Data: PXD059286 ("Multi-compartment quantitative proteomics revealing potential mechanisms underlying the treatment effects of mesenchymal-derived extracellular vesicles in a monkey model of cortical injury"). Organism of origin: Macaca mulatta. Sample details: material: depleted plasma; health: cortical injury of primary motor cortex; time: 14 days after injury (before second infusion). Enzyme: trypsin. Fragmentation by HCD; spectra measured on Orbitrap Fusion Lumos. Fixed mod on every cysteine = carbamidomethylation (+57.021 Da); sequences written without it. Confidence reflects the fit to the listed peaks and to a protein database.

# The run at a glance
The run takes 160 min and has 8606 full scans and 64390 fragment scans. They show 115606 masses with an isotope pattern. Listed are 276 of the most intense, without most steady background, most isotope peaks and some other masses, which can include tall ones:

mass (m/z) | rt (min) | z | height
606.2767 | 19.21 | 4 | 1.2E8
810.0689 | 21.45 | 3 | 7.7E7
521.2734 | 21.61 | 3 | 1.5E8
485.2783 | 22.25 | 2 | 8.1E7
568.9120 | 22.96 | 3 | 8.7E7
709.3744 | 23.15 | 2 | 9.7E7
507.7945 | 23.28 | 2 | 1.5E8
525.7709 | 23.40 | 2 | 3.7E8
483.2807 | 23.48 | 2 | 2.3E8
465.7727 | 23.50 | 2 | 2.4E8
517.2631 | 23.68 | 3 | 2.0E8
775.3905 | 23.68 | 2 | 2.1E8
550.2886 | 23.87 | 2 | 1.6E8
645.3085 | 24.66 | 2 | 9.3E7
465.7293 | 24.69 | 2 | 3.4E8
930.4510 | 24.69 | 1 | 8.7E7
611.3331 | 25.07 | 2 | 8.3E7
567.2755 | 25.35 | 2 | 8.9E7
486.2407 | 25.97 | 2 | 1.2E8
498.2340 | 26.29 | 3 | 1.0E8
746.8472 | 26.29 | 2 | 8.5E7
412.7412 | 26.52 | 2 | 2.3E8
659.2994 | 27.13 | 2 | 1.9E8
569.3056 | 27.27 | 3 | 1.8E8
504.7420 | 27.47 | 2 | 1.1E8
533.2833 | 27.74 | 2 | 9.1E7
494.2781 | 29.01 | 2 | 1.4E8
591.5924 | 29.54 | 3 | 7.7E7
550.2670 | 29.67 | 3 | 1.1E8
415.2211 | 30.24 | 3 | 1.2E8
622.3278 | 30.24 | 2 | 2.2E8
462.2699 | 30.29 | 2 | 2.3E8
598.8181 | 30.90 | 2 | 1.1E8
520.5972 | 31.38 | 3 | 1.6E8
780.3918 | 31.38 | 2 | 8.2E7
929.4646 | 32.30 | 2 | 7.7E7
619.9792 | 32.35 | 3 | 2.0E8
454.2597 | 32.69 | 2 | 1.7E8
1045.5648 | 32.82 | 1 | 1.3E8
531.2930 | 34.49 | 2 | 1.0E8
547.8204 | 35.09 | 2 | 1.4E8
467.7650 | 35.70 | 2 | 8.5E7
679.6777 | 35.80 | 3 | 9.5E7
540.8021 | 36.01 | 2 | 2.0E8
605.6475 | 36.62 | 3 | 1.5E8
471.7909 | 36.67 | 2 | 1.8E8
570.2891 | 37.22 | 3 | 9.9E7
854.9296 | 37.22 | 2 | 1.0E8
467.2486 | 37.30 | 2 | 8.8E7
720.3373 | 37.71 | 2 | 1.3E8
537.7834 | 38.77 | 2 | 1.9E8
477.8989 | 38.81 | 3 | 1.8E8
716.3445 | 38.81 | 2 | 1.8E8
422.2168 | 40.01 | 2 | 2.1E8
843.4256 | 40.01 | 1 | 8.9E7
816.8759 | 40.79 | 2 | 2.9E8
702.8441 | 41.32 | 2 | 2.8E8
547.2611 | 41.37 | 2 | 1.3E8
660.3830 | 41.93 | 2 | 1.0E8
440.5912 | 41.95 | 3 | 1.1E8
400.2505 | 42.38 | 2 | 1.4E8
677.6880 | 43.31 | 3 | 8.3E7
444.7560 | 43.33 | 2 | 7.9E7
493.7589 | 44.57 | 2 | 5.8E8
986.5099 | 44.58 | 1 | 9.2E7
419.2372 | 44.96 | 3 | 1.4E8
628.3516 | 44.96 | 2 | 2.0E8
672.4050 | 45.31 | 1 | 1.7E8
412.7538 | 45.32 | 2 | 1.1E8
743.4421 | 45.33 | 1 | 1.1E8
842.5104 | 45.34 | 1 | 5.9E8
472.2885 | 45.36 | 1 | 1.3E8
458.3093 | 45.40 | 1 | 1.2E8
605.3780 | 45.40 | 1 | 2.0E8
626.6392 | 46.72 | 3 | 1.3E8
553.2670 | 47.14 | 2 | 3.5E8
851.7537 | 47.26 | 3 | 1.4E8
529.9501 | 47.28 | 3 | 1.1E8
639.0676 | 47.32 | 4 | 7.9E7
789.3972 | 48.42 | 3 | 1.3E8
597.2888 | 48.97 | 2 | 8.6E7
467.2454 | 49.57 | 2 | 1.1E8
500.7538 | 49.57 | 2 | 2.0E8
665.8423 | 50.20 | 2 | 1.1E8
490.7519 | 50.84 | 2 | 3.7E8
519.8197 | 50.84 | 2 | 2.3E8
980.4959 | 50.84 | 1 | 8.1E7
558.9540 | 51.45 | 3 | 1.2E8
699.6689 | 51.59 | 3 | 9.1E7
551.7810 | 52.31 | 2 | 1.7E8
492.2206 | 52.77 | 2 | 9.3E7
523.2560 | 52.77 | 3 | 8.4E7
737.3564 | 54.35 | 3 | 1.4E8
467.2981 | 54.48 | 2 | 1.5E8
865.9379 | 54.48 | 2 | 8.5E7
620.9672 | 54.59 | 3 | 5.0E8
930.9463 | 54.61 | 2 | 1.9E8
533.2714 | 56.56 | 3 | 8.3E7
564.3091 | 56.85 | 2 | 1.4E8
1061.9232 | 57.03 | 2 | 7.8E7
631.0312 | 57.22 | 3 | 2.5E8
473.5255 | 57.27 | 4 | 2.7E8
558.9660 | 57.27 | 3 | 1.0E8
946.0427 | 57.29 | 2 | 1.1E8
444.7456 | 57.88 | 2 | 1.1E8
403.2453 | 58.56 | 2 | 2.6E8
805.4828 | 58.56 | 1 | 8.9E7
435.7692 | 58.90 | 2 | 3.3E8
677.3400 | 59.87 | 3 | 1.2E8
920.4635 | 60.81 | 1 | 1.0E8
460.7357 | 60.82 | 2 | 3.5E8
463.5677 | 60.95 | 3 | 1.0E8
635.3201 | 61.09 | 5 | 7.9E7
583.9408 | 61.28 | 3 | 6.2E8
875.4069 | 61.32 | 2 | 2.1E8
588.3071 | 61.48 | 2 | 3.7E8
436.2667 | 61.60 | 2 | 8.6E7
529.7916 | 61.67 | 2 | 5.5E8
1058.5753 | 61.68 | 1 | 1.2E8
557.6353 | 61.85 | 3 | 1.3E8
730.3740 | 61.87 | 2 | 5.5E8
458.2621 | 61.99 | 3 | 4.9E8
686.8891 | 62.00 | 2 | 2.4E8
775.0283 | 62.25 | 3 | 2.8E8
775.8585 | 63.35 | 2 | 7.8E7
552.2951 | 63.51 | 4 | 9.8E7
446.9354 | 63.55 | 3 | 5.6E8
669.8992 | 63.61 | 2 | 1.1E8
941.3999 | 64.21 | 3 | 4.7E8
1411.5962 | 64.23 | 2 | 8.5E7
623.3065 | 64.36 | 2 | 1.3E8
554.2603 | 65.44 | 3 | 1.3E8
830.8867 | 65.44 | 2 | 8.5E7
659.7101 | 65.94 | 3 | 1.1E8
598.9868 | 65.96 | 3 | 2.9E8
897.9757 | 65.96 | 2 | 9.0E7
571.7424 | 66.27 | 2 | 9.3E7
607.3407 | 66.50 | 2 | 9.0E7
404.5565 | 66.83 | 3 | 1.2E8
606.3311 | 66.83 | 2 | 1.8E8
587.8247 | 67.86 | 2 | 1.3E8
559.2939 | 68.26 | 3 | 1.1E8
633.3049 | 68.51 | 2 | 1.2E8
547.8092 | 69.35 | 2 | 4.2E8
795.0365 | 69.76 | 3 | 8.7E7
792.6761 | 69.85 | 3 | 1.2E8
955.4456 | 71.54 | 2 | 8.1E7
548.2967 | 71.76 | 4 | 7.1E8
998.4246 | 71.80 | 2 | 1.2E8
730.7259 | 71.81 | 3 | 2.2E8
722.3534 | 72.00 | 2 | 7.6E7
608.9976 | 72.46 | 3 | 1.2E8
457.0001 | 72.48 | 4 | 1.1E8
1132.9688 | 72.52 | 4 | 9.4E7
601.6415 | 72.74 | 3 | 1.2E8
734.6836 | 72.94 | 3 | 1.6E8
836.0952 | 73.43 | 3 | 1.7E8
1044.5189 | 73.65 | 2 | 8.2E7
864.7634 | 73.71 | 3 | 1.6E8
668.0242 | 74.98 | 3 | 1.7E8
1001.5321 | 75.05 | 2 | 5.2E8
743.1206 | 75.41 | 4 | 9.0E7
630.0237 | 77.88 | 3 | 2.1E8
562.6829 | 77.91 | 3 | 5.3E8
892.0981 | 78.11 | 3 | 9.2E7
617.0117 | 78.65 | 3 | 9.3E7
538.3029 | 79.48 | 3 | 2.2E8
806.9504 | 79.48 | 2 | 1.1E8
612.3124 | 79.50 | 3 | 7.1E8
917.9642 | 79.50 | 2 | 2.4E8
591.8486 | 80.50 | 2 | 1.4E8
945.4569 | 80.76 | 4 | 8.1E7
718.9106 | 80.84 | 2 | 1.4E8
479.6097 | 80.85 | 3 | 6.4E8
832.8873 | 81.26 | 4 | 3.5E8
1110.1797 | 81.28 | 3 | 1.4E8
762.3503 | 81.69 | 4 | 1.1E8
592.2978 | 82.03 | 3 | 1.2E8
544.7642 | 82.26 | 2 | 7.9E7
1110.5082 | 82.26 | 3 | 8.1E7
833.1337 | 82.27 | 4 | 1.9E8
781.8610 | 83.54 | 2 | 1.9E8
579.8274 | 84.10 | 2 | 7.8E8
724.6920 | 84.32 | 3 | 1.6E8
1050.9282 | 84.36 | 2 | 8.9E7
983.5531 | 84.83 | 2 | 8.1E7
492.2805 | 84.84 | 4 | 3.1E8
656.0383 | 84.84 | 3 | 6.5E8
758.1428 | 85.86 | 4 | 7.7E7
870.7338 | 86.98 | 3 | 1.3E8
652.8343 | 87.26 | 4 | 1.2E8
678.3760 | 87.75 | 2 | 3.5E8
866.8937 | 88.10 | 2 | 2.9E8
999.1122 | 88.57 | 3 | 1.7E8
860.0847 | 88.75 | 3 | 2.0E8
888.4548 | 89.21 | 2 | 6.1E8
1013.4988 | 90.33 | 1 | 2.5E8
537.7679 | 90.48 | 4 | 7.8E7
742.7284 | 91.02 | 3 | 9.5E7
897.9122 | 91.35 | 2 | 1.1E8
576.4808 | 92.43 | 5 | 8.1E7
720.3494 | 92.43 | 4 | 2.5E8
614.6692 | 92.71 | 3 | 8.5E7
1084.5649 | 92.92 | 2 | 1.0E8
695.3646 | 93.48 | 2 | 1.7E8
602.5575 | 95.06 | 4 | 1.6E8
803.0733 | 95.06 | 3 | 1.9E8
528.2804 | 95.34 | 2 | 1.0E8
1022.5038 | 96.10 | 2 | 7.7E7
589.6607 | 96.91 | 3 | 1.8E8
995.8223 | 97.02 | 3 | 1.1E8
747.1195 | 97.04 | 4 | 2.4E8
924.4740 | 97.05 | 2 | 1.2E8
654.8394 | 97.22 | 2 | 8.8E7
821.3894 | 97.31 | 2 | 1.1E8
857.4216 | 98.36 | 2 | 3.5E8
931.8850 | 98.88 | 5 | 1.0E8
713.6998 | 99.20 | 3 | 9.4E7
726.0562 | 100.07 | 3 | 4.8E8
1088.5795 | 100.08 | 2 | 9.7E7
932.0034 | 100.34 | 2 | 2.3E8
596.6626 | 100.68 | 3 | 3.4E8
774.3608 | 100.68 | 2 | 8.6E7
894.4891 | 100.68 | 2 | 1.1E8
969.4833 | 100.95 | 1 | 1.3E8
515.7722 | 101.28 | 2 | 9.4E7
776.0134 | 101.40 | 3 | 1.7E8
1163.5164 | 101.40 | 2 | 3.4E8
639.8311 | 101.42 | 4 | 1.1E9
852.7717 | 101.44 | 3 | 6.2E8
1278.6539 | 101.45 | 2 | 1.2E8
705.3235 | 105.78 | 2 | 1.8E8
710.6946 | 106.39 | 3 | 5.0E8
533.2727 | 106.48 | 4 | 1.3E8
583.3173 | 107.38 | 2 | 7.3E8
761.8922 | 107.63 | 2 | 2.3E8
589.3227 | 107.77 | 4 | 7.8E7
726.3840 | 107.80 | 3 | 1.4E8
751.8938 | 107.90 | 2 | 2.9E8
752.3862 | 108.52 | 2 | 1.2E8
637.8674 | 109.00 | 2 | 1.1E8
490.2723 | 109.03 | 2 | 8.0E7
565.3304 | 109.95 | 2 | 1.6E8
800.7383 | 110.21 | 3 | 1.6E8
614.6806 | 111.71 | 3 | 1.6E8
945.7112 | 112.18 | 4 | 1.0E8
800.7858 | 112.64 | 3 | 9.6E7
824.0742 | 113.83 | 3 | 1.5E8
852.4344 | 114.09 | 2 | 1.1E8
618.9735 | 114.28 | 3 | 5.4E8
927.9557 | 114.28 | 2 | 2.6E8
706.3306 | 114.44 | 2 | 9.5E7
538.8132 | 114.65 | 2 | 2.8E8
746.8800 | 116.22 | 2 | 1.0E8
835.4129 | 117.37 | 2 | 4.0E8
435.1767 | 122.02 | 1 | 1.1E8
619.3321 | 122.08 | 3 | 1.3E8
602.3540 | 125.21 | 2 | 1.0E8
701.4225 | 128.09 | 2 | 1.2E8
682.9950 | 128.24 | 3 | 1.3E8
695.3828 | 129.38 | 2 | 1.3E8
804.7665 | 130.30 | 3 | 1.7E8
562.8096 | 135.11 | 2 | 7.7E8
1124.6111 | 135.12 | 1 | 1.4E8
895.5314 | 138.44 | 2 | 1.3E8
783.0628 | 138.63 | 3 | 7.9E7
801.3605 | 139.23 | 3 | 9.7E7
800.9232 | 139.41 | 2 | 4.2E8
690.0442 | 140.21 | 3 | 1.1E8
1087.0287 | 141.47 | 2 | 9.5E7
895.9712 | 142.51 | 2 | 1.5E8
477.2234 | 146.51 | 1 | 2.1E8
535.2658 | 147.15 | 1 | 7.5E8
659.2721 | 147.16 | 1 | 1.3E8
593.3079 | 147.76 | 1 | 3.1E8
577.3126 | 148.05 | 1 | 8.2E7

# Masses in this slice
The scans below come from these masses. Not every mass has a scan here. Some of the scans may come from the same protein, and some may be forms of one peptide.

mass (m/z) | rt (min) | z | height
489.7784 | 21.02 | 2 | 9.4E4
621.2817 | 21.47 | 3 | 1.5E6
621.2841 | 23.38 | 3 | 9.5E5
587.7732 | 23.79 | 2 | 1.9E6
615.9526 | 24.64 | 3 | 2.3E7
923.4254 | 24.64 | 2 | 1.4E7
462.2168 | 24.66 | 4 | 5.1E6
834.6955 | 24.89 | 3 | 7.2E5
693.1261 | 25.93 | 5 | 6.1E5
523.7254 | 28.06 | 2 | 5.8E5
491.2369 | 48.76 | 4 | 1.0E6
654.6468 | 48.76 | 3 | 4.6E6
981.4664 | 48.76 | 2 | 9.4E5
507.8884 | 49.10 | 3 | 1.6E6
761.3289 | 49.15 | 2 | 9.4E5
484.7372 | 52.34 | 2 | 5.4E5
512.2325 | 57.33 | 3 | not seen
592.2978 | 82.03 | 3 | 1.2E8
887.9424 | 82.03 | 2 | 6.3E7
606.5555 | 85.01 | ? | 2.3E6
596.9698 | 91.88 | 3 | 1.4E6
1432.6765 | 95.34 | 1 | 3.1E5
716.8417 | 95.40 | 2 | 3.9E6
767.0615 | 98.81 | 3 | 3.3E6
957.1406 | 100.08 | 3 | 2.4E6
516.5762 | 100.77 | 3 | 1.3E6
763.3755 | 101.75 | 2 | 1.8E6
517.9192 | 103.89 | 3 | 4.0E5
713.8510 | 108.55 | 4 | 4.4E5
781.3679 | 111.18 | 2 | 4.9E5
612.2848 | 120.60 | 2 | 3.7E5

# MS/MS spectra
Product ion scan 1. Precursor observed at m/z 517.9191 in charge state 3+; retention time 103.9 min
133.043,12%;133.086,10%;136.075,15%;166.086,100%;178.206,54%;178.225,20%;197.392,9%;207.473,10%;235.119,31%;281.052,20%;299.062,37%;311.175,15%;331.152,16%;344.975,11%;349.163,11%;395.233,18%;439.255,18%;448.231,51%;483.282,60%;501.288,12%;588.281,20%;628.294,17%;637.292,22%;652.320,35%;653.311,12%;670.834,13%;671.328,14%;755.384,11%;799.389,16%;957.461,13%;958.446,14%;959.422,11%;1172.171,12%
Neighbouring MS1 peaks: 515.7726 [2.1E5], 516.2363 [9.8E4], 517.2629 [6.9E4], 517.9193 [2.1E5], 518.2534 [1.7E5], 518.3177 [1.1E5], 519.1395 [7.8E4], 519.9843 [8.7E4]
Likeliest peptide: HPNVFGFCKADLF
Est. probability: 99%
Interpreted peaks: y1 = 166.086; b4 = 448.231; b6 = 652.320; b2 = 235.119; b11(2+) = 637.292; b11-H2O(2+) = 628.294; b3-H2O = 331.152; b7 = 799.389; y8 = 957.461; imm. C(cam) = 133.043; b8 = 959.422; b3 = 349.163

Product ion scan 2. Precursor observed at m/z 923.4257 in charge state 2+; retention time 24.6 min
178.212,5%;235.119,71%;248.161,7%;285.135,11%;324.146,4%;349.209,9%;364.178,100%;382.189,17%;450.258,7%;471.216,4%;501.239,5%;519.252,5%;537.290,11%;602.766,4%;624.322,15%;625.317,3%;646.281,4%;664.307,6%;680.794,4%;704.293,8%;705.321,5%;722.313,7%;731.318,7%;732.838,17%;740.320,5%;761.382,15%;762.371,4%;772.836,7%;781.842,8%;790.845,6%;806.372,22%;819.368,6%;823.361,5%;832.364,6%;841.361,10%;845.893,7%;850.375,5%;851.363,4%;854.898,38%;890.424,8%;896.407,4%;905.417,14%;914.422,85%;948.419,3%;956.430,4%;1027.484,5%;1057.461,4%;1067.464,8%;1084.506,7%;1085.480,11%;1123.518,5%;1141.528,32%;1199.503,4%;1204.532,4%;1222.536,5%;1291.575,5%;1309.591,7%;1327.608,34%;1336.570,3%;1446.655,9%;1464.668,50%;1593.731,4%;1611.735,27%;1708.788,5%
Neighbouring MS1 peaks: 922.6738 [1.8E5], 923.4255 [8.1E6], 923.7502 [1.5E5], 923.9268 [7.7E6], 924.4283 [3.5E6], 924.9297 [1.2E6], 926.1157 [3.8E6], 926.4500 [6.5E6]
Likeliest peptide: HPFHWGGHEHSSTTTK
Est. probability: 99%
Interpreted peaks: b3-H2O = 364.178; prec-H2O(2+) = 914.422; b2 = 235.119; y13 = 1464.668; y15(2+) = 854.898; y12 = 1327.608; y11 = 1141.528; y14 = 1611.735; y14(2+) = 806.372; y13(2+) = 732.838; b3 = 382.189; y7 = 761.382; y6 = 624.322; int FH = 285.135; b9 = 1085.480; y5 = 537.290; y13-H2O = 1446.655; y3 = 349.209; y8 = 890.424; b9-H2O = 1067.464; y10 = 1084.506; y12-H2O = 1309.591; y4 = 450.258; y2 = 248.161; y15-H2O(2+) = 845.893; b7 = 819.368; b14-H2O(2+) = 790.845; y12(2+) = 664.307; y9 = 1027.484; y11-H2O = 1123.518; b5 = 705.321; b15(2+) = 850.375; b10 = 1222.536; y15 = 1708.788; b4 = 519.252; b4-H2O = 501.239; b13-H2O(2+) = 740.320; int FHW = 471.216; y14-H2O = 1593.731; b11-H2O(2+) = 646.281; b8 = 956.430; b10-H2O(2+) = 602.766; b10-H2O = 1204.532; int HW = 324.146

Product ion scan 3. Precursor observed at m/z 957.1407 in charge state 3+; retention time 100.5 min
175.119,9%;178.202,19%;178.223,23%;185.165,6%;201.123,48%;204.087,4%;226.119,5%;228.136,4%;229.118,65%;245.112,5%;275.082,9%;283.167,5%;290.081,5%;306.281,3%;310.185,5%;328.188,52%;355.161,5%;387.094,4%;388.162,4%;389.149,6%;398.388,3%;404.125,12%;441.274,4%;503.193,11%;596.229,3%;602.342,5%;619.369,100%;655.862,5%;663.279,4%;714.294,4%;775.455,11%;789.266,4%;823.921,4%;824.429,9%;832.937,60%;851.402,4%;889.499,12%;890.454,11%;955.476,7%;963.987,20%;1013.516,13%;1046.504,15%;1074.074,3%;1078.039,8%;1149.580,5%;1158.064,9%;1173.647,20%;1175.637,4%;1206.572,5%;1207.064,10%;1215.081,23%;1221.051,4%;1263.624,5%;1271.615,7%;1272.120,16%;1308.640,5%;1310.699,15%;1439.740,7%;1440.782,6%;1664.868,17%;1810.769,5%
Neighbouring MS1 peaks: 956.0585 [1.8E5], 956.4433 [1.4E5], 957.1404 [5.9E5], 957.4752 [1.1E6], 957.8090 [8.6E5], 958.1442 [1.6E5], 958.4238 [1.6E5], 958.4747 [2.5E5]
Likeliest peptide: DLVINCEVFDPQEHGNINGVPPHLR
Est. probability: 99%
Interpreted peaks: y5 = 619.369; b2 = 229.118; y15(2+) = 832.937; b3 = 328.188; a2 = 201.123; y21(2+) = 1215.081; y17(2+) = 963.987; y11 = 1173.647; y15 = 1664.868; y22(2+) M+1 = 1272.120; y12 = 1310.699; y18(2+) = 1013.516; int NCE = 404.125; y8 = 889.499; y16(2+) = 890.454; y7 = 775.455; int NCEV = 503.193; y21-NH3(2+) M+1 = 1207.064; y1 = 175.119; int NC = 275.082; y20(2+) = 1158.064; y15-NH3(2+) = 824.429; y19(2+) = 1078.039; y13 = 1439.740; y22(2+) = 1271.615; y17-NH3(2+) = 955.476; int CEV = 389.149; y21-NH3(2+) = 1206.572; y5(2+) = 310.185; int CE = 290.081; int PQE = 355.161; y12(2+) = 655.862; int PQ = 226.119; y5-NH3 = 602.342; y15-H2O(2+) = 823.921; int IN = 228.136; b4 = 441.274

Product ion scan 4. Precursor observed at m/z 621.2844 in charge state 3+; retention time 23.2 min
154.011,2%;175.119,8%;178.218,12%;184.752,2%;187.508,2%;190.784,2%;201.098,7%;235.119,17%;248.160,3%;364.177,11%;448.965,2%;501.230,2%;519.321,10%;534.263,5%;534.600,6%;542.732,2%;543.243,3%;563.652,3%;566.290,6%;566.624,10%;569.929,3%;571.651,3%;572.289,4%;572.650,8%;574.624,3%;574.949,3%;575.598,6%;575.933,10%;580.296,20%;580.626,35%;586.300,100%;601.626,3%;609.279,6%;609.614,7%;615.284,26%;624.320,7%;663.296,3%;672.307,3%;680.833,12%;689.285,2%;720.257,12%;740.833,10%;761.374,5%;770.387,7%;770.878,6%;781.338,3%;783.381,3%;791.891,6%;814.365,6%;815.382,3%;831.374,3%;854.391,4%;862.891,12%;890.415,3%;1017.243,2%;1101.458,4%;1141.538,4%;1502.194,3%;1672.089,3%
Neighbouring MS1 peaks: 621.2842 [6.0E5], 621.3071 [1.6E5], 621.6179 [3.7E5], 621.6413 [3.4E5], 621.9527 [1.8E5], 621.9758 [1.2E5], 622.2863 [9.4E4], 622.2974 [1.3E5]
Against scan 2, the neutral mass is about 15.99 Da heavier. Shared peaks include scan 2's b2, y2, y6, y7, y8 and y11. Moved by the same mass, divided by the ion's charge: that scan's b9 to 1101.458, y12(2+) to 672.307, y13(2+) to 740.833, y14(2+) to 814.365, y15(2+) to 862.891.
Likeliest peptide: HPFHW(+15.99)GGHEHSSTTTK
Est. probability: 75%
Interpreted peaks: prec-H2O(3+) = 615.284; b2 = 235.119; y15(2+) = 862.891; b3-H2O = 364.177; y13(2+) = 740.833; y15(3+) M+1 = 575.933; y6 = 624.320; y15(3+) = 575.598; y14(2+) = 814.365; y7 = 761.374; b9 = 1101.458; y15-NH3(2+) = 854.391; y11 = 1141.538; y12(2+) = 672.307; y12-H2O(2+) = 663.296; y8 = 890.415; y2 = 248.160; y14(3+) = 543.243; b4-H2O = 501.230

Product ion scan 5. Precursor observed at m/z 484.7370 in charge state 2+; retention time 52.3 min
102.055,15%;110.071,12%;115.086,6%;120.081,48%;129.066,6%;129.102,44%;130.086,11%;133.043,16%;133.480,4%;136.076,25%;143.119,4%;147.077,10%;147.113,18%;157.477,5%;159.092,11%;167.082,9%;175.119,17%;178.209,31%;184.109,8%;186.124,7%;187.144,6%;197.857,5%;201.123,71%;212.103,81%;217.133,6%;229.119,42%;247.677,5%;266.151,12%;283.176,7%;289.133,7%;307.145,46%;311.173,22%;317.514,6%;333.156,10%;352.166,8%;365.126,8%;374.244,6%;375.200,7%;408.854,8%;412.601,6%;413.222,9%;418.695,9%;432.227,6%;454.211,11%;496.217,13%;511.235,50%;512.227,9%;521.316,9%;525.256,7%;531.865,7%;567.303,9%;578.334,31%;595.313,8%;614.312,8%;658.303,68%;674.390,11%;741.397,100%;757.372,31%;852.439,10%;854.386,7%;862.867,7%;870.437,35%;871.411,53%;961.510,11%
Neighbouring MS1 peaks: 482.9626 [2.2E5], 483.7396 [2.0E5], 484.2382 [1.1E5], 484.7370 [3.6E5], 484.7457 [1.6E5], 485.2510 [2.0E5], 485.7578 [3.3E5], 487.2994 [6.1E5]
Likeliest peptide: PNVFGFCK
Est. probability: 99%
Interpreted peaks: b2 = 212.103; y5 = 658.303; y7 = 871.411; y4 = 511.235; imm. F = 120.081; y2 = 307.145; y1-H2O = 129.102; y6 = 757.372; b3 = 311.173; y1 = 147.113; imm. C(cam) = 133.043; y3 = 454.211; y1-NH3 = 130.086; a2 = 184.109; int FGF = 352.166; int GFC = 365.126; a3 = 283.176; y7-NH3 = 854.386; y2-H2O = 289.133

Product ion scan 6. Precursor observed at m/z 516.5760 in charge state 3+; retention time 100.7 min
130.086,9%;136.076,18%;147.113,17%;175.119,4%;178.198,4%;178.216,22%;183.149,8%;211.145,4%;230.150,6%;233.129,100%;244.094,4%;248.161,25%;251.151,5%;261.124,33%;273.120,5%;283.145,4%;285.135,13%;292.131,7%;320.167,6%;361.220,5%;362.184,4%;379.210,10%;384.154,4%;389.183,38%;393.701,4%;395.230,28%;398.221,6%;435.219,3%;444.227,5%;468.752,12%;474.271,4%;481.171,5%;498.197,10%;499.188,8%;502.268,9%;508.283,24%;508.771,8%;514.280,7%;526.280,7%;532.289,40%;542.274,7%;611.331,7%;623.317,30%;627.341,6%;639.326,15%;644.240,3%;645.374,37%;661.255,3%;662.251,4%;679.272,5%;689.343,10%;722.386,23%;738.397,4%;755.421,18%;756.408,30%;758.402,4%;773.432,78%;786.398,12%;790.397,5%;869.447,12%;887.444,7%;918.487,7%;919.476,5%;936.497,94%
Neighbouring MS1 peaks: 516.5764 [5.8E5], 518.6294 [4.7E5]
Likeliest peptide: GGEGTNYFVDFSVR
Est. probability: 99%
Interpreted peaks: y5 = 623.317; y4 = 508.283; y6 = 722.386; imm. Y = 136.076; y7 = 869.447; b6-H2O = 498.197; b7 = 679.272; y3 = 361.220; y1 = 175.119; b7-NH3 = 662.251; b5-H2O = 384.154; b3 = 244.094; b7-H2O = 661.255

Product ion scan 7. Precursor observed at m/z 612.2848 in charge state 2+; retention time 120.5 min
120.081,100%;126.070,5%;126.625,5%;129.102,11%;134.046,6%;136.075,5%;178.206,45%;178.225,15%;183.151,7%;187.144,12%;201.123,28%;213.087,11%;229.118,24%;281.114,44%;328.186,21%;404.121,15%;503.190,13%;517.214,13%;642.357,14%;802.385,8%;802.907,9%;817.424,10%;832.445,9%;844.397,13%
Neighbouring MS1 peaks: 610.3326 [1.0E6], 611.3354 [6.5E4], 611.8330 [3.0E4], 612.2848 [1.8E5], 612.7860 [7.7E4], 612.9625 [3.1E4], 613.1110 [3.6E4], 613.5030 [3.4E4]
Likeliest peptide: DLVINCEVFD
Est. probability: 99%
Interpreted peaks: imm. F = 120.081; y2 = 281.114; a2 = 201.123; b2 = 229.118; b3 = 328.186; int NCE = 404.121; b7 = 844.397; int NCEV = 503.190; y1 = 134.046

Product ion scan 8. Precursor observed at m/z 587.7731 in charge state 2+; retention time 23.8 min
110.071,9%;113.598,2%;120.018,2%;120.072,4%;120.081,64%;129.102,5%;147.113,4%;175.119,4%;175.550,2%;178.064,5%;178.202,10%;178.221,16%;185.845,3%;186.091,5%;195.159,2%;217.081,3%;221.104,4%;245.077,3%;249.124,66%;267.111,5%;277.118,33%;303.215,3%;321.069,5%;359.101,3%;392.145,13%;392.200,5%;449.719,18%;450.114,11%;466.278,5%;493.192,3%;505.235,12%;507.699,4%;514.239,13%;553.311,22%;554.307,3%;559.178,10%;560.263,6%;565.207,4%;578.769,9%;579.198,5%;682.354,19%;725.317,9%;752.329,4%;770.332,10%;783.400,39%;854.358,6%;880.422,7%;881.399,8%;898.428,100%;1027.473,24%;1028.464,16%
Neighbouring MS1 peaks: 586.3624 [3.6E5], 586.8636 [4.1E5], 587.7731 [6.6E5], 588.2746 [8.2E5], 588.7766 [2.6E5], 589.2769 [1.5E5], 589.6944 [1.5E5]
Likeliest peptide: FEDTESYRK
Est. probability: 99%
Interpreted peaks: y7 = 898.428; a2 = 249.124; imm. F = 120.081; y6 = 783.400; b2 = 277.118; y8 = 1027.473; y4 = 553.311; y5 = 682.354; y7(2+) = 449.719; b3 = 392.145; y8(2+) = 514.239; y8-H2O(2+) = 505.235; prec-H2O(2+) = 578.769; y7-NH3 = 881.399; y7-H2O = 880.422; y3 = 466.278; y6(2+) = 392.200; y1-H2O = 129.102; y1 = 147.113; b4 = 493.192; y2 = 303.215; int DT = 217.081; int ED = 245.077

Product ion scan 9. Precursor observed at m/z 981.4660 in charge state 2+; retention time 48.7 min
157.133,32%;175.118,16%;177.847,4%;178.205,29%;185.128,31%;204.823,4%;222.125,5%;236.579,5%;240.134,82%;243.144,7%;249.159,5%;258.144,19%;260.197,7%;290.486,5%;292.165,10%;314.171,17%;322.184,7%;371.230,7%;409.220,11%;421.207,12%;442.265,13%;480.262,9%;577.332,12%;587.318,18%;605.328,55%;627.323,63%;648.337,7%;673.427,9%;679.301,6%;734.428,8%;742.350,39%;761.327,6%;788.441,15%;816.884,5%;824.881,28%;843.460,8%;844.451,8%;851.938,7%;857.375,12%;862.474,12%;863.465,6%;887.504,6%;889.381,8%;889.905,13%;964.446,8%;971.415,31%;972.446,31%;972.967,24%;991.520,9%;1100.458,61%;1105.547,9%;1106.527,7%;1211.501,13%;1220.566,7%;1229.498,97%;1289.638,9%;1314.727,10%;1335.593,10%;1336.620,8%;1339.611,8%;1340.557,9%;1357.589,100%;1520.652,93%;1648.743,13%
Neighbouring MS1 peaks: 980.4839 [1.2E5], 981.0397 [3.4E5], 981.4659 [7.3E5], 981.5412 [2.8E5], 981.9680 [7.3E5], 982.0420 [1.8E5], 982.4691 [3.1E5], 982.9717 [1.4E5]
Likeliest peptide: ALEKYKEENDDFASFR
Est. probability: 99%
Interpreted peaks: y11 = 1357.589; y10 = 1229.498; y12 = 1520.652; int EK-H2O = 240.134; y5 = 627.323; y9 = 1100.458; b5 = 605.328; y6 = 742.350; a2 = 157.133; prec-H2O(2+) = 972.446; y8 = 971.415; b2 = 185.128; y13(2+) = 824.881; int EK = 258.144; b5-H2O = 587.318; b3 = 314.171; y1 = 175.118; b4 = 442.265; y13 = 1648.743; y10-H2O = 1211.501; a5 = 577.332; b7 = 862.474; int EKY = 421.207; y7 = 857.375; y3 = 409.220; int KY = 292.165; b11 = 1335.593; b8 = 991.520; y11-NH3 = 1340.557; y4 = 480.262; b9 = 1105.547; b7-H2O = 844.451; y2 = 322.184; b10 = 1220.566; int LEK = 371.230; y11(2+) = 679.301

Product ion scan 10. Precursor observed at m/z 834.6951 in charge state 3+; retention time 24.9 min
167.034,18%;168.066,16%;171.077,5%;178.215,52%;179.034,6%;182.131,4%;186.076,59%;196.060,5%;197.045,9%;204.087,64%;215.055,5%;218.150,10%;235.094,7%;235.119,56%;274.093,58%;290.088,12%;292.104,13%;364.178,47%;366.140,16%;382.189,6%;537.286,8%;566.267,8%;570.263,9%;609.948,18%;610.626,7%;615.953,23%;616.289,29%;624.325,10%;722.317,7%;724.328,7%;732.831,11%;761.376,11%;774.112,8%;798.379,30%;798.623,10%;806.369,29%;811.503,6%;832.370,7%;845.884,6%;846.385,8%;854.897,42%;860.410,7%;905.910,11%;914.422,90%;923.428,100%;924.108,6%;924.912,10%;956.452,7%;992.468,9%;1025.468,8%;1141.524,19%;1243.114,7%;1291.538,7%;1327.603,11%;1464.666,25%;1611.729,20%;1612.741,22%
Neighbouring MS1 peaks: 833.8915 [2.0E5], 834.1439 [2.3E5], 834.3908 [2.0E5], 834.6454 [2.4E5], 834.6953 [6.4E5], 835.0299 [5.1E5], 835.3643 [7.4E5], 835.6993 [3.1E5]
Likeliest peptide: HPFHWGGHEHSSTTTK with O-linked sugar of composition HexNAc1Hex1NeuAc1 (+656.228 Da); the site is not settled
Est. probability: 90%
Interpreted peaks: Y0(2+) = 923.428; HexNAc oxonium = 204.087; HexNAc-H2O oxonium = 186.076; NeuAc-H2O oxonium = 274.093; b2 = 235.119; b3-H2O = 364.178; y15(2+) = 854.897; Y0(3+) M+1 = 616.289; y14(2+) = 806.369; y13 = 1464.666; Y0(3+) = 615.953; y14 M+1 = 1612.741; y14 = 1611.729; y11 = 1141.524; HexNAc-2H2O oxonium = 168.066; HexHexNAc oxonium = 366.140; NeuAc oxonium = 292.104; y12 = 1327.603; y7 = 761.376; y13(2+) = 732.831; y6 = 624.325; y15(3+) = 570.263; y15-NH3(2+) = 846.385; y5 = 537.286; y13-NH3(2+) = 724.328; b11-H2O = 1291.538; b3 = 382.189; y15-H2O(2+) = 845.884

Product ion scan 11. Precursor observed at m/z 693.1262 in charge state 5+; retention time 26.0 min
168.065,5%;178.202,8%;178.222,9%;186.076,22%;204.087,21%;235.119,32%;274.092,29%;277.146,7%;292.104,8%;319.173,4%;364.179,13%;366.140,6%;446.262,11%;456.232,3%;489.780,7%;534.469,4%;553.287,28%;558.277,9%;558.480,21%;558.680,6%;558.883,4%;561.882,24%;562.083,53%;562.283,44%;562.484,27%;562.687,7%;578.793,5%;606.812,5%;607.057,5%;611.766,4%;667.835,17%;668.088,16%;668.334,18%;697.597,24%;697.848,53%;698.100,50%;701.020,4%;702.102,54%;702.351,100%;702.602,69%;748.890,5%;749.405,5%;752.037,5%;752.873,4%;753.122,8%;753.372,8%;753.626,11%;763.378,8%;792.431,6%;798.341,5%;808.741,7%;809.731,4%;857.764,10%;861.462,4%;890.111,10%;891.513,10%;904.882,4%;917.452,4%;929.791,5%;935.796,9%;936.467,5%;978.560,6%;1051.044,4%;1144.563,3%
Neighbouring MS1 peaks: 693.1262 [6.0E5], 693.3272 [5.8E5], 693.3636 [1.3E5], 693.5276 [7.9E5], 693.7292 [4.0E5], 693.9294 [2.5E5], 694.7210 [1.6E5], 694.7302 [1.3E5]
Likeliest peptide: HPFHWGGHEHSSTTTKSPLKPHGSR + O-linked sugar of composition HexNAc1Hex1NeuAc1 (+656.228 Da) (site open)
Est. probability: 90%
Interpreted peaks: Y0(4+) M+1 = 702.351; Y0(4+) M+2 = 702.602; Y0(4+) = 702.102; Y0(5+) M+1 = 562.083; Y0(5+) M+2 = 562.283; b2 = 235.119; NeuAc-H2O oxonium = 274.092; y5 = 553.287; Y0(5+) M+3 = 562.484; Y0(5+) = 561.882; HexNAc-H2O oxonium = 186.076; HexNAc oxonium = 204.087; b3-H2O = 364.179; Y1(4+) M+3 = 753.626; y8(2+) = 446.262; y23(3+) = 857.764; y24(3+) = 890.111; y8 = 891.513; Y0(3+) = 935.796; NeuAc oxonium = 292.104; Y1(4+) M+2 = 753.372; Y1(4+) M+1 = 753.122; y22(3+) = 808.741; y9(2+) = 489.780; y5(2+) = 277.146; y9 = 978.560; y15(2+) = 792.431; HexHexNAc oxonium = 366.140; HexNAc-2H2O oxonium = 168.065; y3 = 319.173; Y1(4+) = 752.873; y20(3+) = 701.020; y24(5+) = 534.469; y20(2+) = 1051.044; b10(2+) = 611.766; y4 = 456.232

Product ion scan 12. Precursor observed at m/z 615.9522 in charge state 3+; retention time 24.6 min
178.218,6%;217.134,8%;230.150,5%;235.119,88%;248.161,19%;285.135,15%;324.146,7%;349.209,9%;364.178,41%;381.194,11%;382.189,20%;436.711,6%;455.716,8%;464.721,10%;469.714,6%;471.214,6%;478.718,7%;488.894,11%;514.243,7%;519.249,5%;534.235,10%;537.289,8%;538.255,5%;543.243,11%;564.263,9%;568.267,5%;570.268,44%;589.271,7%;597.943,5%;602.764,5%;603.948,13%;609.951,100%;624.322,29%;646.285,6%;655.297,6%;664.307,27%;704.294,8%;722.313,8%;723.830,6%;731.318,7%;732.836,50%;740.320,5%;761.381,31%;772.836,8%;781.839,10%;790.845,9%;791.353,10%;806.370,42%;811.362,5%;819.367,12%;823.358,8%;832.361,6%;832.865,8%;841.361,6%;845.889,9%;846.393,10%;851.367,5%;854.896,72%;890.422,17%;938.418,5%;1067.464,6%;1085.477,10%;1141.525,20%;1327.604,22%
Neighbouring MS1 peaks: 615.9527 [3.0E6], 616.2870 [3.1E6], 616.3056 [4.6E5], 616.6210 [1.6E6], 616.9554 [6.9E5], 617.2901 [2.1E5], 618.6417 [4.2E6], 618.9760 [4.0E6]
The same neutral mass as scan 2, at another charge and at about the same time. The peaks in common include scan 2's y7, y8, y11, y12, y12(2+), y13(2+), y14(2+) and y15(2+).
Likeliest peptide: HPFHWGGHEHSSTTTK
Est. probability: 99%
Interpreted peaks: prec-H2O(3+) = 609.951; b2 = 235.119; y15(2+) = 854.896; y13(2+) = 732.836; y15(3+) = 570.268; y14(2+) = 806.370; b3-H2O = 364.178; y7 = 761.381; y6 = 624.322; y12(2+) = 664.307; y12 = 1327.604; y11 = 1141.525; b3 = 382.189; y2 = 248.161; y8 = 890.422; int FH = 285.135; b7 = 819.367; y13(3+) = 488.894; y7(2+) = 381.194; b9(2+) = 543.243; b14-H2O(2+) M+1 = 791.353; y15-H2O(2+) M+1 = 846.393; b9 = 1085.477; b9-H2O(2+) = 534.235; b14-H2O(2+) = 790.845; y3 = 349.209; y15-H2O(2+) = 845.889; y5 = 537.289; int HW = 324.146; y9(2+) = 514.243; b8(2+) = 478.718; y8-H2O(2+) = 436.711; b11-H2O(2+) = 646.285; b8-H2O(2+) = 469.714; int FHW = 471.214; b9-H2O = 1067.464; y13-H2O(2+) = 723.830; b15-H2O(2+) = 841.361; b8-H2O = 938.418; y2-H2O = 230.150; b10-H2O(2+) = 602.764; b4 = 519.249; int PFHW = 568.267; b13-H2O(2+) = 740.320

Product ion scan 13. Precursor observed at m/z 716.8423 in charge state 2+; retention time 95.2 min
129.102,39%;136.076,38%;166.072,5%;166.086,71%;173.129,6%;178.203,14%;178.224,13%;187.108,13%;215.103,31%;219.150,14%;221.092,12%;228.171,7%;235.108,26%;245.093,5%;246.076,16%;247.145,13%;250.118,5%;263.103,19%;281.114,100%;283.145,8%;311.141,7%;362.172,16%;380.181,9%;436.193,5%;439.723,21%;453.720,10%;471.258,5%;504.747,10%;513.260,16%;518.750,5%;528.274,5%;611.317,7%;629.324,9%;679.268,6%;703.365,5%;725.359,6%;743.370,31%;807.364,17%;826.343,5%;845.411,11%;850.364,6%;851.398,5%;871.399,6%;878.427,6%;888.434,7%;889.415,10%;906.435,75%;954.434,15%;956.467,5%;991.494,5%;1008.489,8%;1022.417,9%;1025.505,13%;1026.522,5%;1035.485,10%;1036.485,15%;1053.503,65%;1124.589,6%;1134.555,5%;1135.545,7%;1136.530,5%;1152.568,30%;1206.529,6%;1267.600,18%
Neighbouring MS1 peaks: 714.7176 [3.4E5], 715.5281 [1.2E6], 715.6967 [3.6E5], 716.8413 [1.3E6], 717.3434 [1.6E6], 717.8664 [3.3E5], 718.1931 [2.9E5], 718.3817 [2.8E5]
Likeliest peptide: VKGGEGTNYFVDF
Est. probability: 95%
Interpreted peaks: y2 = 281.114; b9 = 906.435; y1 = 166.086; b10 = 1053.503; imm. Y = 136.076; b8 = 743.370; int VD = 215.103; b11 = 1152.568; y2-H2O = 263.103; b12 = 1267.600; y3-H2O = 362.172; b10-NH3 = 1036.485; int FV-CO = 219.150; a10 = 1025.505; int VD-CO = 187.108; int FV = 247.145; b10-H2O = 1035.485; b9-NH3 = 889.415; b9(2+) = 453.720; b7 = 629.324; y3 = 380.181; int YF-CO = 283.145; b11-NH3 = 1135.545; b7-H2O = 611.317; b2 = 228.171; int YF = 311.141; b8-H2O = 725.359; b5 = 471.258; b11-H2O = 1134.555; b6 = 528.274

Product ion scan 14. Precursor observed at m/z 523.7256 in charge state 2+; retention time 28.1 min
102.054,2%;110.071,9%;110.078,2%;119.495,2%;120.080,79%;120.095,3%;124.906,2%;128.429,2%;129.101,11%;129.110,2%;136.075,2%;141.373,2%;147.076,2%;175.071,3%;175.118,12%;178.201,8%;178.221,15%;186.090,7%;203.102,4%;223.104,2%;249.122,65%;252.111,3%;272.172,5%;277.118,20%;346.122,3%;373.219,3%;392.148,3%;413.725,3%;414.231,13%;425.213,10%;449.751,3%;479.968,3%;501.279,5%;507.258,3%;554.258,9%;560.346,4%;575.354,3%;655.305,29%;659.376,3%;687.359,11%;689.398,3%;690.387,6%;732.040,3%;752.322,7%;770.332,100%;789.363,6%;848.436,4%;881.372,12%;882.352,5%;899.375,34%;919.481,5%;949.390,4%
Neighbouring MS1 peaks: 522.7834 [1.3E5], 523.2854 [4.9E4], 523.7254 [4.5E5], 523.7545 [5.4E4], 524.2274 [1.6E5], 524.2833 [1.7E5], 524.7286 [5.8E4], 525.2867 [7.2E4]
Against scan 8, the neutral mass is about 128.10 Da lighter. The peaks in common include that scan's b2 and b3. Shifted by that mass: that scan's y2 to 175.118 (y1 here), y4 to 425.213 (y3 here), y5 to 554.258 (y4 here), y6 to 655.305 (y5 here), y7 to 770.332 (y6 here).
Likeliest peptide: FEDTESYR
Est. probability: 99%
Interpreted peaks: y6 = 770.332; imm. F = 120.080; a2 = 249.122; y7 = 899.375; y5 = 655.305; b2 = 277.118; y7-H2O = 881.372; y1 = 175.118; y3 = 425.213; y4 = 554.258; y6-H2O = 752.322; y7-NH3 = 882.352; b3 = 392.148; int EDT = 346.122; imm. Y = 136.075; imm. E = 102.054

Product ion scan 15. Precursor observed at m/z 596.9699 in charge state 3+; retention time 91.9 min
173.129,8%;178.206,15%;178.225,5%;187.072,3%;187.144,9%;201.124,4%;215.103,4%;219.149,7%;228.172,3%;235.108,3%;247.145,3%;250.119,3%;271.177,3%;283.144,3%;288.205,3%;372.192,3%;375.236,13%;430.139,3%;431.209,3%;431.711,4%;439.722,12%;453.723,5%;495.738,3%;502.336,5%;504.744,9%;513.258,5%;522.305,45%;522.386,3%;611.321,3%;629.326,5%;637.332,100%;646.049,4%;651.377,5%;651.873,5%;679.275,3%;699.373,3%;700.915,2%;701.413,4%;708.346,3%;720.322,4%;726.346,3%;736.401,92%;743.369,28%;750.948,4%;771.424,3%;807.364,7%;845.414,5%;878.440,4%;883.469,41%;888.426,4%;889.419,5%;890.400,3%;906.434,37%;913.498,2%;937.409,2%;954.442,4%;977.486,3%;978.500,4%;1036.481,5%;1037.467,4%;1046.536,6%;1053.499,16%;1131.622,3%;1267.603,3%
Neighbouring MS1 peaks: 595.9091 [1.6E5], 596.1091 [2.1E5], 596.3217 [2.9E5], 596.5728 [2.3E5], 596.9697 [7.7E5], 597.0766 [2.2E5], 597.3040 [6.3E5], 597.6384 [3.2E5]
Compared with scan 13, the neutral mass is about 356.22 Da heavier. Recurring here: scan 13's b2, b7, b8, b9, b9(2+), b10 and b12. Shifted by that mass: that scan's y1 to 522.305 (y4 here), y2 to 637.332 (y5 here), y3 to 736.401 (y6 here).
Likeliest peptide: VKGGEGTNYFVDFSVR(+14.02)
Est. probability: 90%
Interpreted peaks: y5 = 637.332; y6 = 736.401; y4 = 522.305; y7 = 883.469; b9 = 906.434; b8 = 743.369; b10 = 1053.499; y3 = 375.236; int FV-CO = 219.149; y8 = 1046.536; b9-NH3 = 889.419; b9(2+) = 453.723; b7 = 629.326; y15(2+) = 845.414; b10-NH3 = 1036.481; a9 = 878.440; b9-H2O = 888.426; int VD = 215.103; b8-NH3 = 726.346; int FS = 235.108; b2 = 228.172; b7-H2O = 611.321; y2 = 288.205; b8(2+) = 372.192; y2-NH3 = 271.177; b12 = 1267.603; int FV = 247.145; int GE = 187.072

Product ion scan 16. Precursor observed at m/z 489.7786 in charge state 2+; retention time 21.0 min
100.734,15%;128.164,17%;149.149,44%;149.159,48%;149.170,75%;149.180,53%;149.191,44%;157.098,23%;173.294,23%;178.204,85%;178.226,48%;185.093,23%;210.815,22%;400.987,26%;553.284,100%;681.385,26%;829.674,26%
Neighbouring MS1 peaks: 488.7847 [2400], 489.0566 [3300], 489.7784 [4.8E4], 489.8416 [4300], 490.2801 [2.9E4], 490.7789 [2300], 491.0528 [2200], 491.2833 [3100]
Likeliest peptide: SPLKPHGSR
Est. probability: 85%
Interpreted peaks: y5 = 553.284; y6 = 681.385; b2 = 185.093; a2 = 157.098

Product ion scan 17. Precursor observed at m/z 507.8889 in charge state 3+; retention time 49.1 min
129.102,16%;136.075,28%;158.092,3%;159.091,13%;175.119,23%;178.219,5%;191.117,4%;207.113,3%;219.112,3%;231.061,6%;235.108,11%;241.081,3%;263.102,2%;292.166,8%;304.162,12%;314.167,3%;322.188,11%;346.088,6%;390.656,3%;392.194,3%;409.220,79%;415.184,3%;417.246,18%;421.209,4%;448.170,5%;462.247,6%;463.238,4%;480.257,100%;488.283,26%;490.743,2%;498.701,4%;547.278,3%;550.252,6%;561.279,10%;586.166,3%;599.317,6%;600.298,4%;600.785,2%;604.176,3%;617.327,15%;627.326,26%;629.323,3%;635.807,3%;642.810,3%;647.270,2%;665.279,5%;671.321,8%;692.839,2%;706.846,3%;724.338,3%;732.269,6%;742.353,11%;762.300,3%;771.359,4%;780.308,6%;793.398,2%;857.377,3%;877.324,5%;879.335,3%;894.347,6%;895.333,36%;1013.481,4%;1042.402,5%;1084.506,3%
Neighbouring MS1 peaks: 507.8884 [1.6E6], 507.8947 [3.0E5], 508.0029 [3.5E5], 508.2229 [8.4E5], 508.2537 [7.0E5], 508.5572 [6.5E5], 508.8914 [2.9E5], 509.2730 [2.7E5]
Against scan 9, the neutral mass is about 440.27 Da lighter. Recurring here: scan 9's y1, y2, y3, y4, y5, y6 and y7. Shifted by that mass: scan 9's b9 to 665.279 (b5 here), b10 to 780.308 (b6 here), b11 to 895.333 (b7 here).
Likeliest peptide: YKEEN(+0.98)DDFASFR
Est. probability: 90%
Other contenders: KYEEN(+0.98)DDFASFR (prob. 10%)
The peaks leave doubt about the order of one residue pair.
Interpreted peaks (top candidate): y4 = 480.257; y3 = 409.220; b7 = 895.333; imm. Y = 136.075; y5 = 627.326; y1 = 175.119; y2 = 322.188; int SF = 235.108; y6 = 742.353; b2 = 292.166; int N(+0.98)D = 231.061; y4-H2O = 462.247; int N(+0.98)DD = 346.088; b6 = 780.308; b4 = 550.252; b7(2+) = 448.170; b7-H2O = 877.324; b8 = 1042.402; b5 = 665.279; b3 = 421.209; int FA-CO = 191.117; b6(2+) = 390.656; int SF-CO = 207.113; int FA = 219.112; y7 = 857.377; y3-NH3 = 392.194; b6-H2O = 762.300; y1-NH3 = 158.092; y5(2+) = 314.167; y6-H2O = 724.338; b5-H2O = 647.270; int DF = 263.102

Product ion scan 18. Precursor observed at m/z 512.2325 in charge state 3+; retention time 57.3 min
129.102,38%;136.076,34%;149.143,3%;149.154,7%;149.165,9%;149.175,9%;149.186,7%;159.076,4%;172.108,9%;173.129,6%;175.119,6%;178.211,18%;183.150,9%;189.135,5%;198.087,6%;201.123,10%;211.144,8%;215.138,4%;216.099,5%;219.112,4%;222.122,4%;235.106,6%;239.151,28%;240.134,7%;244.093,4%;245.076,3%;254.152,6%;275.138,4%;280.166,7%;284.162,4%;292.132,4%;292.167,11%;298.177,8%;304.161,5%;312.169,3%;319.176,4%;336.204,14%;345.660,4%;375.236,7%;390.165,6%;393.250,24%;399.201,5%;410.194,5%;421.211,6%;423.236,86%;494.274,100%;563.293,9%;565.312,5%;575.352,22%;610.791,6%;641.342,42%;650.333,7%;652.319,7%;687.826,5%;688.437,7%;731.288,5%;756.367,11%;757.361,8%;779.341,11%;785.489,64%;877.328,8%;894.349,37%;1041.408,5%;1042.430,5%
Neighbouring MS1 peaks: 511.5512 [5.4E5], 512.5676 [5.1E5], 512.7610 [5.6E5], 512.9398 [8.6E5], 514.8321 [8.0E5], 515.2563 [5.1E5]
Likeliest peptide: YKEENDDFASFR(+14.02)
Est. probability: 90%
Interpreted peaks: y4 = 494.274; y3 = 423.236; y5 = 641.342; b7 = 894.349; imm. Y = 136.076; y2 = 336.204; y6 = 756.367; b2 = 292.167; y1-NH3 = 172.108; b7-NH3 = 877.328; int SF = 235.106; b3 = 421.211; b6(2+) = 390.165; int EN-CO = 216.099; y1 = 189.135; int EN = 244.093; b2-NH3 = 275.138; int FA = 219.112; y2-NH3 = 319.176; int AS = 159.076; y5-H2O(2+) = 312.169

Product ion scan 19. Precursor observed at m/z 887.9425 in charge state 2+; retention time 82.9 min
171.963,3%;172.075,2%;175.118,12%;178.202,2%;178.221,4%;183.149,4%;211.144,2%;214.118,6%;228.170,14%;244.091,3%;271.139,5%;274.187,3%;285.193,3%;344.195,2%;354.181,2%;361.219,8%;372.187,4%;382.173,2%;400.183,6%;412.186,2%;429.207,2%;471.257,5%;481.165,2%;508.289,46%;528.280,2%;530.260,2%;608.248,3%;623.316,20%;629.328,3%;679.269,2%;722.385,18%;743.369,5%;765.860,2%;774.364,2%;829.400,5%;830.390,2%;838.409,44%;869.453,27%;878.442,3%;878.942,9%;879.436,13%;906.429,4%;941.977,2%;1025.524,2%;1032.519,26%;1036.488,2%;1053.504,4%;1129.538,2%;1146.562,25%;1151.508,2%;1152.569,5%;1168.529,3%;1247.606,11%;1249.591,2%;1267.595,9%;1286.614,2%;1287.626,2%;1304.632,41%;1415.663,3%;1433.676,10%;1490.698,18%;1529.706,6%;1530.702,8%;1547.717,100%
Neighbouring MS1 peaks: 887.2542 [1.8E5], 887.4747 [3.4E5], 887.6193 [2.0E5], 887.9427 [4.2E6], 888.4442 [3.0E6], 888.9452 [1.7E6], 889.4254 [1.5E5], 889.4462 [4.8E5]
Relative to scan 15, the neutral mass is about 14.02 Da lighter. Shared peaks include that scan's b2, b7, b8, b8(2+), b9, b10 and b12. Moved by the same mass: scan 15's y2 to 274.187, y3 to 361.219, y4 to 508.289, y5 to 623.316, y6 to 722.385.
Likeliest peptide: VKGGEGTNYFVDFSVR
Est. probability: 99%
Interpreted peaks: y14 = 1547.717; y4 = 508.289; y15(2+) = 838.409; y11 = 1304.632; y7 = 869.453; y8 = 1032.519; y9 = 1146.562; y5 = 623.316; y13 = 1490.698; y6 = 722.385; b2 = 228.170; prec-NH3(2+) = 879.436; y1 = 175.118; y10 = 1247.606; y12 = 1433.676; b12 = 1267.595; prec-H2O(2+) = 878.942; y3 = 361.219; y14-NH3 = 1530.702; y14-H2O = 1529.706; y15-H2O(2+) = 829.400; b5 = 471.257; b11 = 1152.569; b8 = 743.369; b10 = 1053.504; b9 = 906.429; b8(2+) = 372.187; b3 = 285.193; y2 = 274.187; b7 = 629.328; a9 = 878.442; int GGE = 244.091; y12-H2O = 1415.663; y11-H2O M+1 = 1287.626; b2-NH3 = 211.144; y9-NH3 = 1129.538; y11-H2O = 1286.614; y14(2+) = 774.364; b6 = 528.280; y3-NH3 = 344.195; b12-H2O = 1249.591

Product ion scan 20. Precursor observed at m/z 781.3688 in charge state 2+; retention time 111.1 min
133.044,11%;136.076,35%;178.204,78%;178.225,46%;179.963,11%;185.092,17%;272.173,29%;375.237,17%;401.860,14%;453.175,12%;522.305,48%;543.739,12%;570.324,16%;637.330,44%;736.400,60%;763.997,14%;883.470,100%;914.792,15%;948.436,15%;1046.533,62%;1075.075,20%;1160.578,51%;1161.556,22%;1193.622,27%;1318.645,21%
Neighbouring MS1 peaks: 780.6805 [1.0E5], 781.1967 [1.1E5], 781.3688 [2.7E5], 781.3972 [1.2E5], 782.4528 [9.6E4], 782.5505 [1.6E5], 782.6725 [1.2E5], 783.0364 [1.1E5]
Against scan 6, this peptide measures about 14.02 Da heavier. Moved by the same mass: that scan's y3 to 375.237, y4 to 522.305, y5 to 637.330, y6 to 736.400, y7 to 883.470.
Likeliest peptide: GGEGTNYFVDFSVR(+14.02)
Est. probability: 85%
Interpreted peaks: y7 = 883.470; y8 = 1046.533; y6 = 736.400; y9 = 1160.578; y4 = 522.305; y5 = 637.330; imm. Y = 136.076; y11 = 1318.645; y3 = 375.237

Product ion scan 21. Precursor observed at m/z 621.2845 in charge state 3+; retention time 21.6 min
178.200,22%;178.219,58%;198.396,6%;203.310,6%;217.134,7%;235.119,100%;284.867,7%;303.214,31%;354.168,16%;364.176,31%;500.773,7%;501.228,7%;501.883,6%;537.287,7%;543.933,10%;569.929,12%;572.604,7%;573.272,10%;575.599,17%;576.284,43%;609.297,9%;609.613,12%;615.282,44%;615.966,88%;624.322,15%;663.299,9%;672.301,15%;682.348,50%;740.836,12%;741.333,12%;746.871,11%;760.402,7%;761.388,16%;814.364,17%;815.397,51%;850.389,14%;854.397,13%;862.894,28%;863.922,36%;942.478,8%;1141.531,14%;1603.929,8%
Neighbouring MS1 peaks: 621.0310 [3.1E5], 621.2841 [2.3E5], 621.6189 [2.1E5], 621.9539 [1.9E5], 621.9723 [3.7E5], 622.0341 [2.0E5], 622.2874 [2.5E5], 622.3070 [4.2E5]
Against scan 2, this peptide measures about 15.99 Da heavier. The peaks in common include that scan's b2, y5, y6, y7 and y11. Moved by the same mass, divided by the ion's charge: that scan's y12(2+) to 672.301, y13(2+) to 740.836, y14(2+) to 814.364, y15(2+) to 862.894.
Likeliest peptide: HPFHW(+15.99)GGHEHSSTTTK
Est. probability: 75%
Interpreted peaks: b2 = 235.119; prec-H2O(3+) = 615.282; b3-H2O = 364.176; y15(2+) = 862.894; y15(3+) = 575.599; y14(2+) = 814.364; y7 = 761.388; y6 = 624.322; y12(2+) = 672.301; y11 = 1141.531; y13(2+) M+1 = 741.333; y13(2+) = 740.836; y12-H2O(2+) = 663.299; y5 = 537.287; b4-H2O = 501.228

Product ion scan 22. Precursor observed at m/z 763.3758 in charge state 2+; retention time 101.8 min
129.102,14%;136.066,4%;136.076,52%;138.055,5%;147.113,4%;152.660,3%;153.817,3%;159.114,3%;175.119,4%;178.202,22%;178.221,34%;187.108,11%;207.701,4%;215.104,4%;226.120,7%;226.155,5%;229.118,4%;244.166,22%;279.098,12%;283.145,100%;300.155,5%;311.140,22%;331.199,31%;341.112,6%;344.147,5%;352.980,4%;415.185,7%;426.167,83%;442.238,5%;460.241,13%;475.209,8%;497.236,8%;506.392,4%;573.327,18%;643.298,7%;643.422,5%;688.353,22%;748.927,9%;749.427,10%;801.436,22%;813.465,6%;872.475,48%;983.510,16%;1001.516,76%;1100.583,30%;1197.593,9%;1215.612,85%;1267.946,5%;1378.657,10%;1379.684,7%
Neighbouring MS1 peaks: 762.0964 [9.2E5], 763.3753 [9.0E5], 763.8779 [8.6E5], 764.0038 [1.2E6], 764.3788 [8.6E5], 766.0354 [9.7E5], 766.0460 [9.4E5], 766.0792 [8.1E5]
Likeliest peptide: FYDVEALDLESPK
Est. probability: 99%
Interpreted peaks: a2 = 283.145; y11 = 1215.612; b3 = 426.167; y9 = 1001.516; imm. Y = 136.076; y8 = 872.475; y3 = 331.199; y10 = 1100.583; y6 = 688.353; b2 = 311.140; y7 = 801.436; y2 = 244.166; y5 = 573.327; y9-H2O = 983.510; y1-H2O = 129.102; y4 = 460.241; int YD = 279.098; int DV-CO = 187.108; y11-H2O = 1197.593; int DVEA = 415.185; y2-H2O = 226.155; int VEA = 300.155; int DVE = 344.147; int DV = 215.104; int VE = 229.118; y1 = 147.113

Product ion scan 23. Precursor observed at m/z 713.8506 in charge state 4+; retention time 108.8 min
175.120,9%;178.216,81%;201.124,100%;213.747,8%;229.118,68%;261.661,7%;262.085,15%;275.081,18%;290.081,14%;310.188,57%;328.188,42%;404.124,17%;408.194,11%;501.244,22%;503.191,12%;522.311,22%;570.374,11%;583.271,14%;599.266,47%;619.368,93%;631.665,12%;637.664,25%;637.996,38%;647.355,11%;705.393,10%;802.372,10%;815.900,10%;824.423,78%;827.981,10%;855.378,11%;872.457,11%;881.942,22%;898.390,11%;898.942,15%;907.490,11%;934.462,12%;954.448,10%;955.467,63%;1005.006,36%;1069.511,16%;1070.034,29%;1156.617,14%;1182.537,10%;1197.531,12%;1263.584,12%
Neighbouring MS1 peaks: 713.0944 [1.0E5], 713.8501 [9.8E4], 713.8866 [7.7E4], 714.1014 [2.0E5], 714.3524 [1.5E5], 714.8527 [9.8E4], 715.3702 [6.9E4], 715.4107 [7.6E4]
Likeliest peptide: DLVINCEVFDPQEHGNIN(-17.03)GVPPHLR
Est. probability: 35%
Other contenders: DLVINCEVFDPQEHGN(-17.03)INGVPPHLR (prob. 35%)
The fragments leave the site open.
Interpreted peaks (top candidate): a2 = 201.124; y5 = 619.368; y15(2+) = 824.423; b2 = 229.118; y17(2+) = 955.467; y5(2+) = 310.188; b3 = 328.188; y18(2+) = 1005.006; y16(2+) = 881.942; y4 = 522.311; int NC = 275.081; int NCE = 404.124; y19(2+) = 1069.511; int CE-CO = 262.085; int CE = 290.081; y11 = 1156.617; int NCEV = 503.191; y12(2+) = 647.355; y8 = 872.457; y15-NH3(2+) = 815.900; y1 = 175.120; y4(2+) = 261.661

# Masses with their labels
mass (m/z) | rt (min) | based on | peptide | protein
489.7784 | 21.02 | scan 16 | SPLKPHGSR | Histidine-rich glycoprotein (G7MJ28)
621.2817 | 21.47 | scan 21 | HPFHW(+15.99)GGHEHSSTTTK (uncertain) | Histidine-rich glycoprotein (G7MJ28), if the peptide is right
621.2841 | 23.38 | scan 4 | HPFHW(+15.99)GGHEHSSTTTK (uncertain) | Histidine-rich glycoprotein (G7MJ28), if the peptide is right
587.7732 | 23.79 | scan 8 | FEDTESYRK | Histidine-rich glycoprotein (G7MJ28)
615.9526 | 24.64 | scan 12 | HPFHWGGHEHSSTTTK | Histidine-rich glycoprotein (G7MJ28)
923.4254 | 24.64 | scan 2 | HPFHWGGHEHSSTTTK | Histidine-rich glycoprotein (G7MJ28)
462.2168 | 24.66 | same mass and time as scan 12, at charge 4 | HPFHWGGHEHSSTTTK | Histidine-rich glycoprotein (G7MJ28)
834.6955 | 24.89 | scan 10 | HPFHWGGHEHSSTTTK with O-linked sugar of composition HexNAc1Hex1NeuAc1 (+656.228 Da) (unlocalised) | Histidine-rich glycoprotein (G7MJ28)
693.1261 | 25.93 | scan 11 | HPFHWGGHEHSSTTTKSPLKPHGSR with O-linked sugar of composition HexNAc1Hex1NeuAc1 (+656.228 Da) (unlocalised) | Histidine-rich glycoprotein (G7MJ28)
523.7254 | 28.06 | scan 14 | FEDTESYR | Histidine-rich glycoprotein (G7MJ28)
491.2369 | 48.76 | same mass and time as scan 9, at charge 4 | ALEKYKEENDDFASFR | Histidine-rich glycoprotein (G7MJ28)
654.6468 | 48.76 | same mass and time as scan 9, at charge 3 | ALEKYKEENDDFASFR | Histidine-rich glycoprotein (G7MJ28)
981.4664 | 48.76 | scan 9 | ALEKYKEENDDFASFR | Histidine-rich glycoprotein (G7MJ28)
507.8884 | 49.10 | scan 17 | YKEEN(+0.98)DDFASFR | Histidine-rich glycoprotein (G7MJ28)
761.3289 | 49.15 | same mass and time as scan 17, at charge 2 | YKEEN(+0.98)DDFASFR | Histidine-rich glycoprotein (G7MJ28)
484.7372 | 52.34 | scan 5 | PNVFGFCK | Histidine-rich glycoprotein (G7MJ28)
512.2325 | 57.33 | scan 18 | YKEENDDFASFR(+14.02) | Histidine-rich glycoprotein (G7MJ28)
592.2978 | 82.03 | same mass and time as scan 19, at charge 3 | VKGGEGTNYFVDFSVR | Histidine-rich glycoprotein (G7MJ28)
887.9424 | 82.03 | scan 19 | VKGGEGTNYFVDFSVR | Histidine-rich glycoprotein (G7MJ28)
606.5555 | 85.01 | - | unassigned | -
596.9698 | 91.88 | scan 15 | VKGGEGTNYFVDFSVR(+14.02) | Histidine-rich glycoprotein (G7MJ28)
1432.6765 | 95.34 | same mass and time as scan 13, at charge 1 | VKGGEGTNYFVDF | Histidine-rich glycoprotein (G7MJ28)
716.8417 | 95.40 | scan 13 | VKGGEGTNYFVDF | Histidine-rich glycoprotein (G7MJ28)
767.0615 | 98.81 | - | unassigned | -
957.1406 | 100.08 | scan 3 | DLVINCEVFDPQEHGNINGVPPHLR | Histidine-rich glycoprotein (G7MJ28)
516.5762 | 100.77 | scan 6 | GGEGTNYFVDFSVR | Histidine-rich glycoprotein (G7MJ28)
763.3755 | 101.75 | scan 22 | FYDVEALDLESPK | Histidine-rich glycoprotein (G7MJ28)
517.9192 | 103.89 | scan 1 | HPNVFGFCKADLF | Histidine-rich glycoprotein (G7MJ28)
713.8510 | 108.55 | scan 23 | DLVINCEVFDPQEHGNIN(-17.03)GVPPHLR (only a guess) | Histidine-rich glycoprotein (G7MJ28), if the peptide is right
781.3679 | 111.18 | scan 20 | GGEGTNYFVDFSVR(+14.02) | Histidine-rich glycoprotein (G7MJ28)
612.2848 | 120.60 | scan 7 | DLVINCEVFD | Histidine-rich glycoprotein (G7MJ28)

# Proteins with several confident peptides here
- Scans 1, 2, 3, 5, 6, 7, 8, 9, 10, 11, 12, 13, 14, 15, 16, 17, 18, 19, 20 and 22: 15 peptides of Histidine-rich glycoprotein (EGK_11809, G7MJ28). These scans cover residues 148-156, 161-176, 186-201 and 211-285 of its 520 residues. Scans 4, 21 and 23 may belong here too.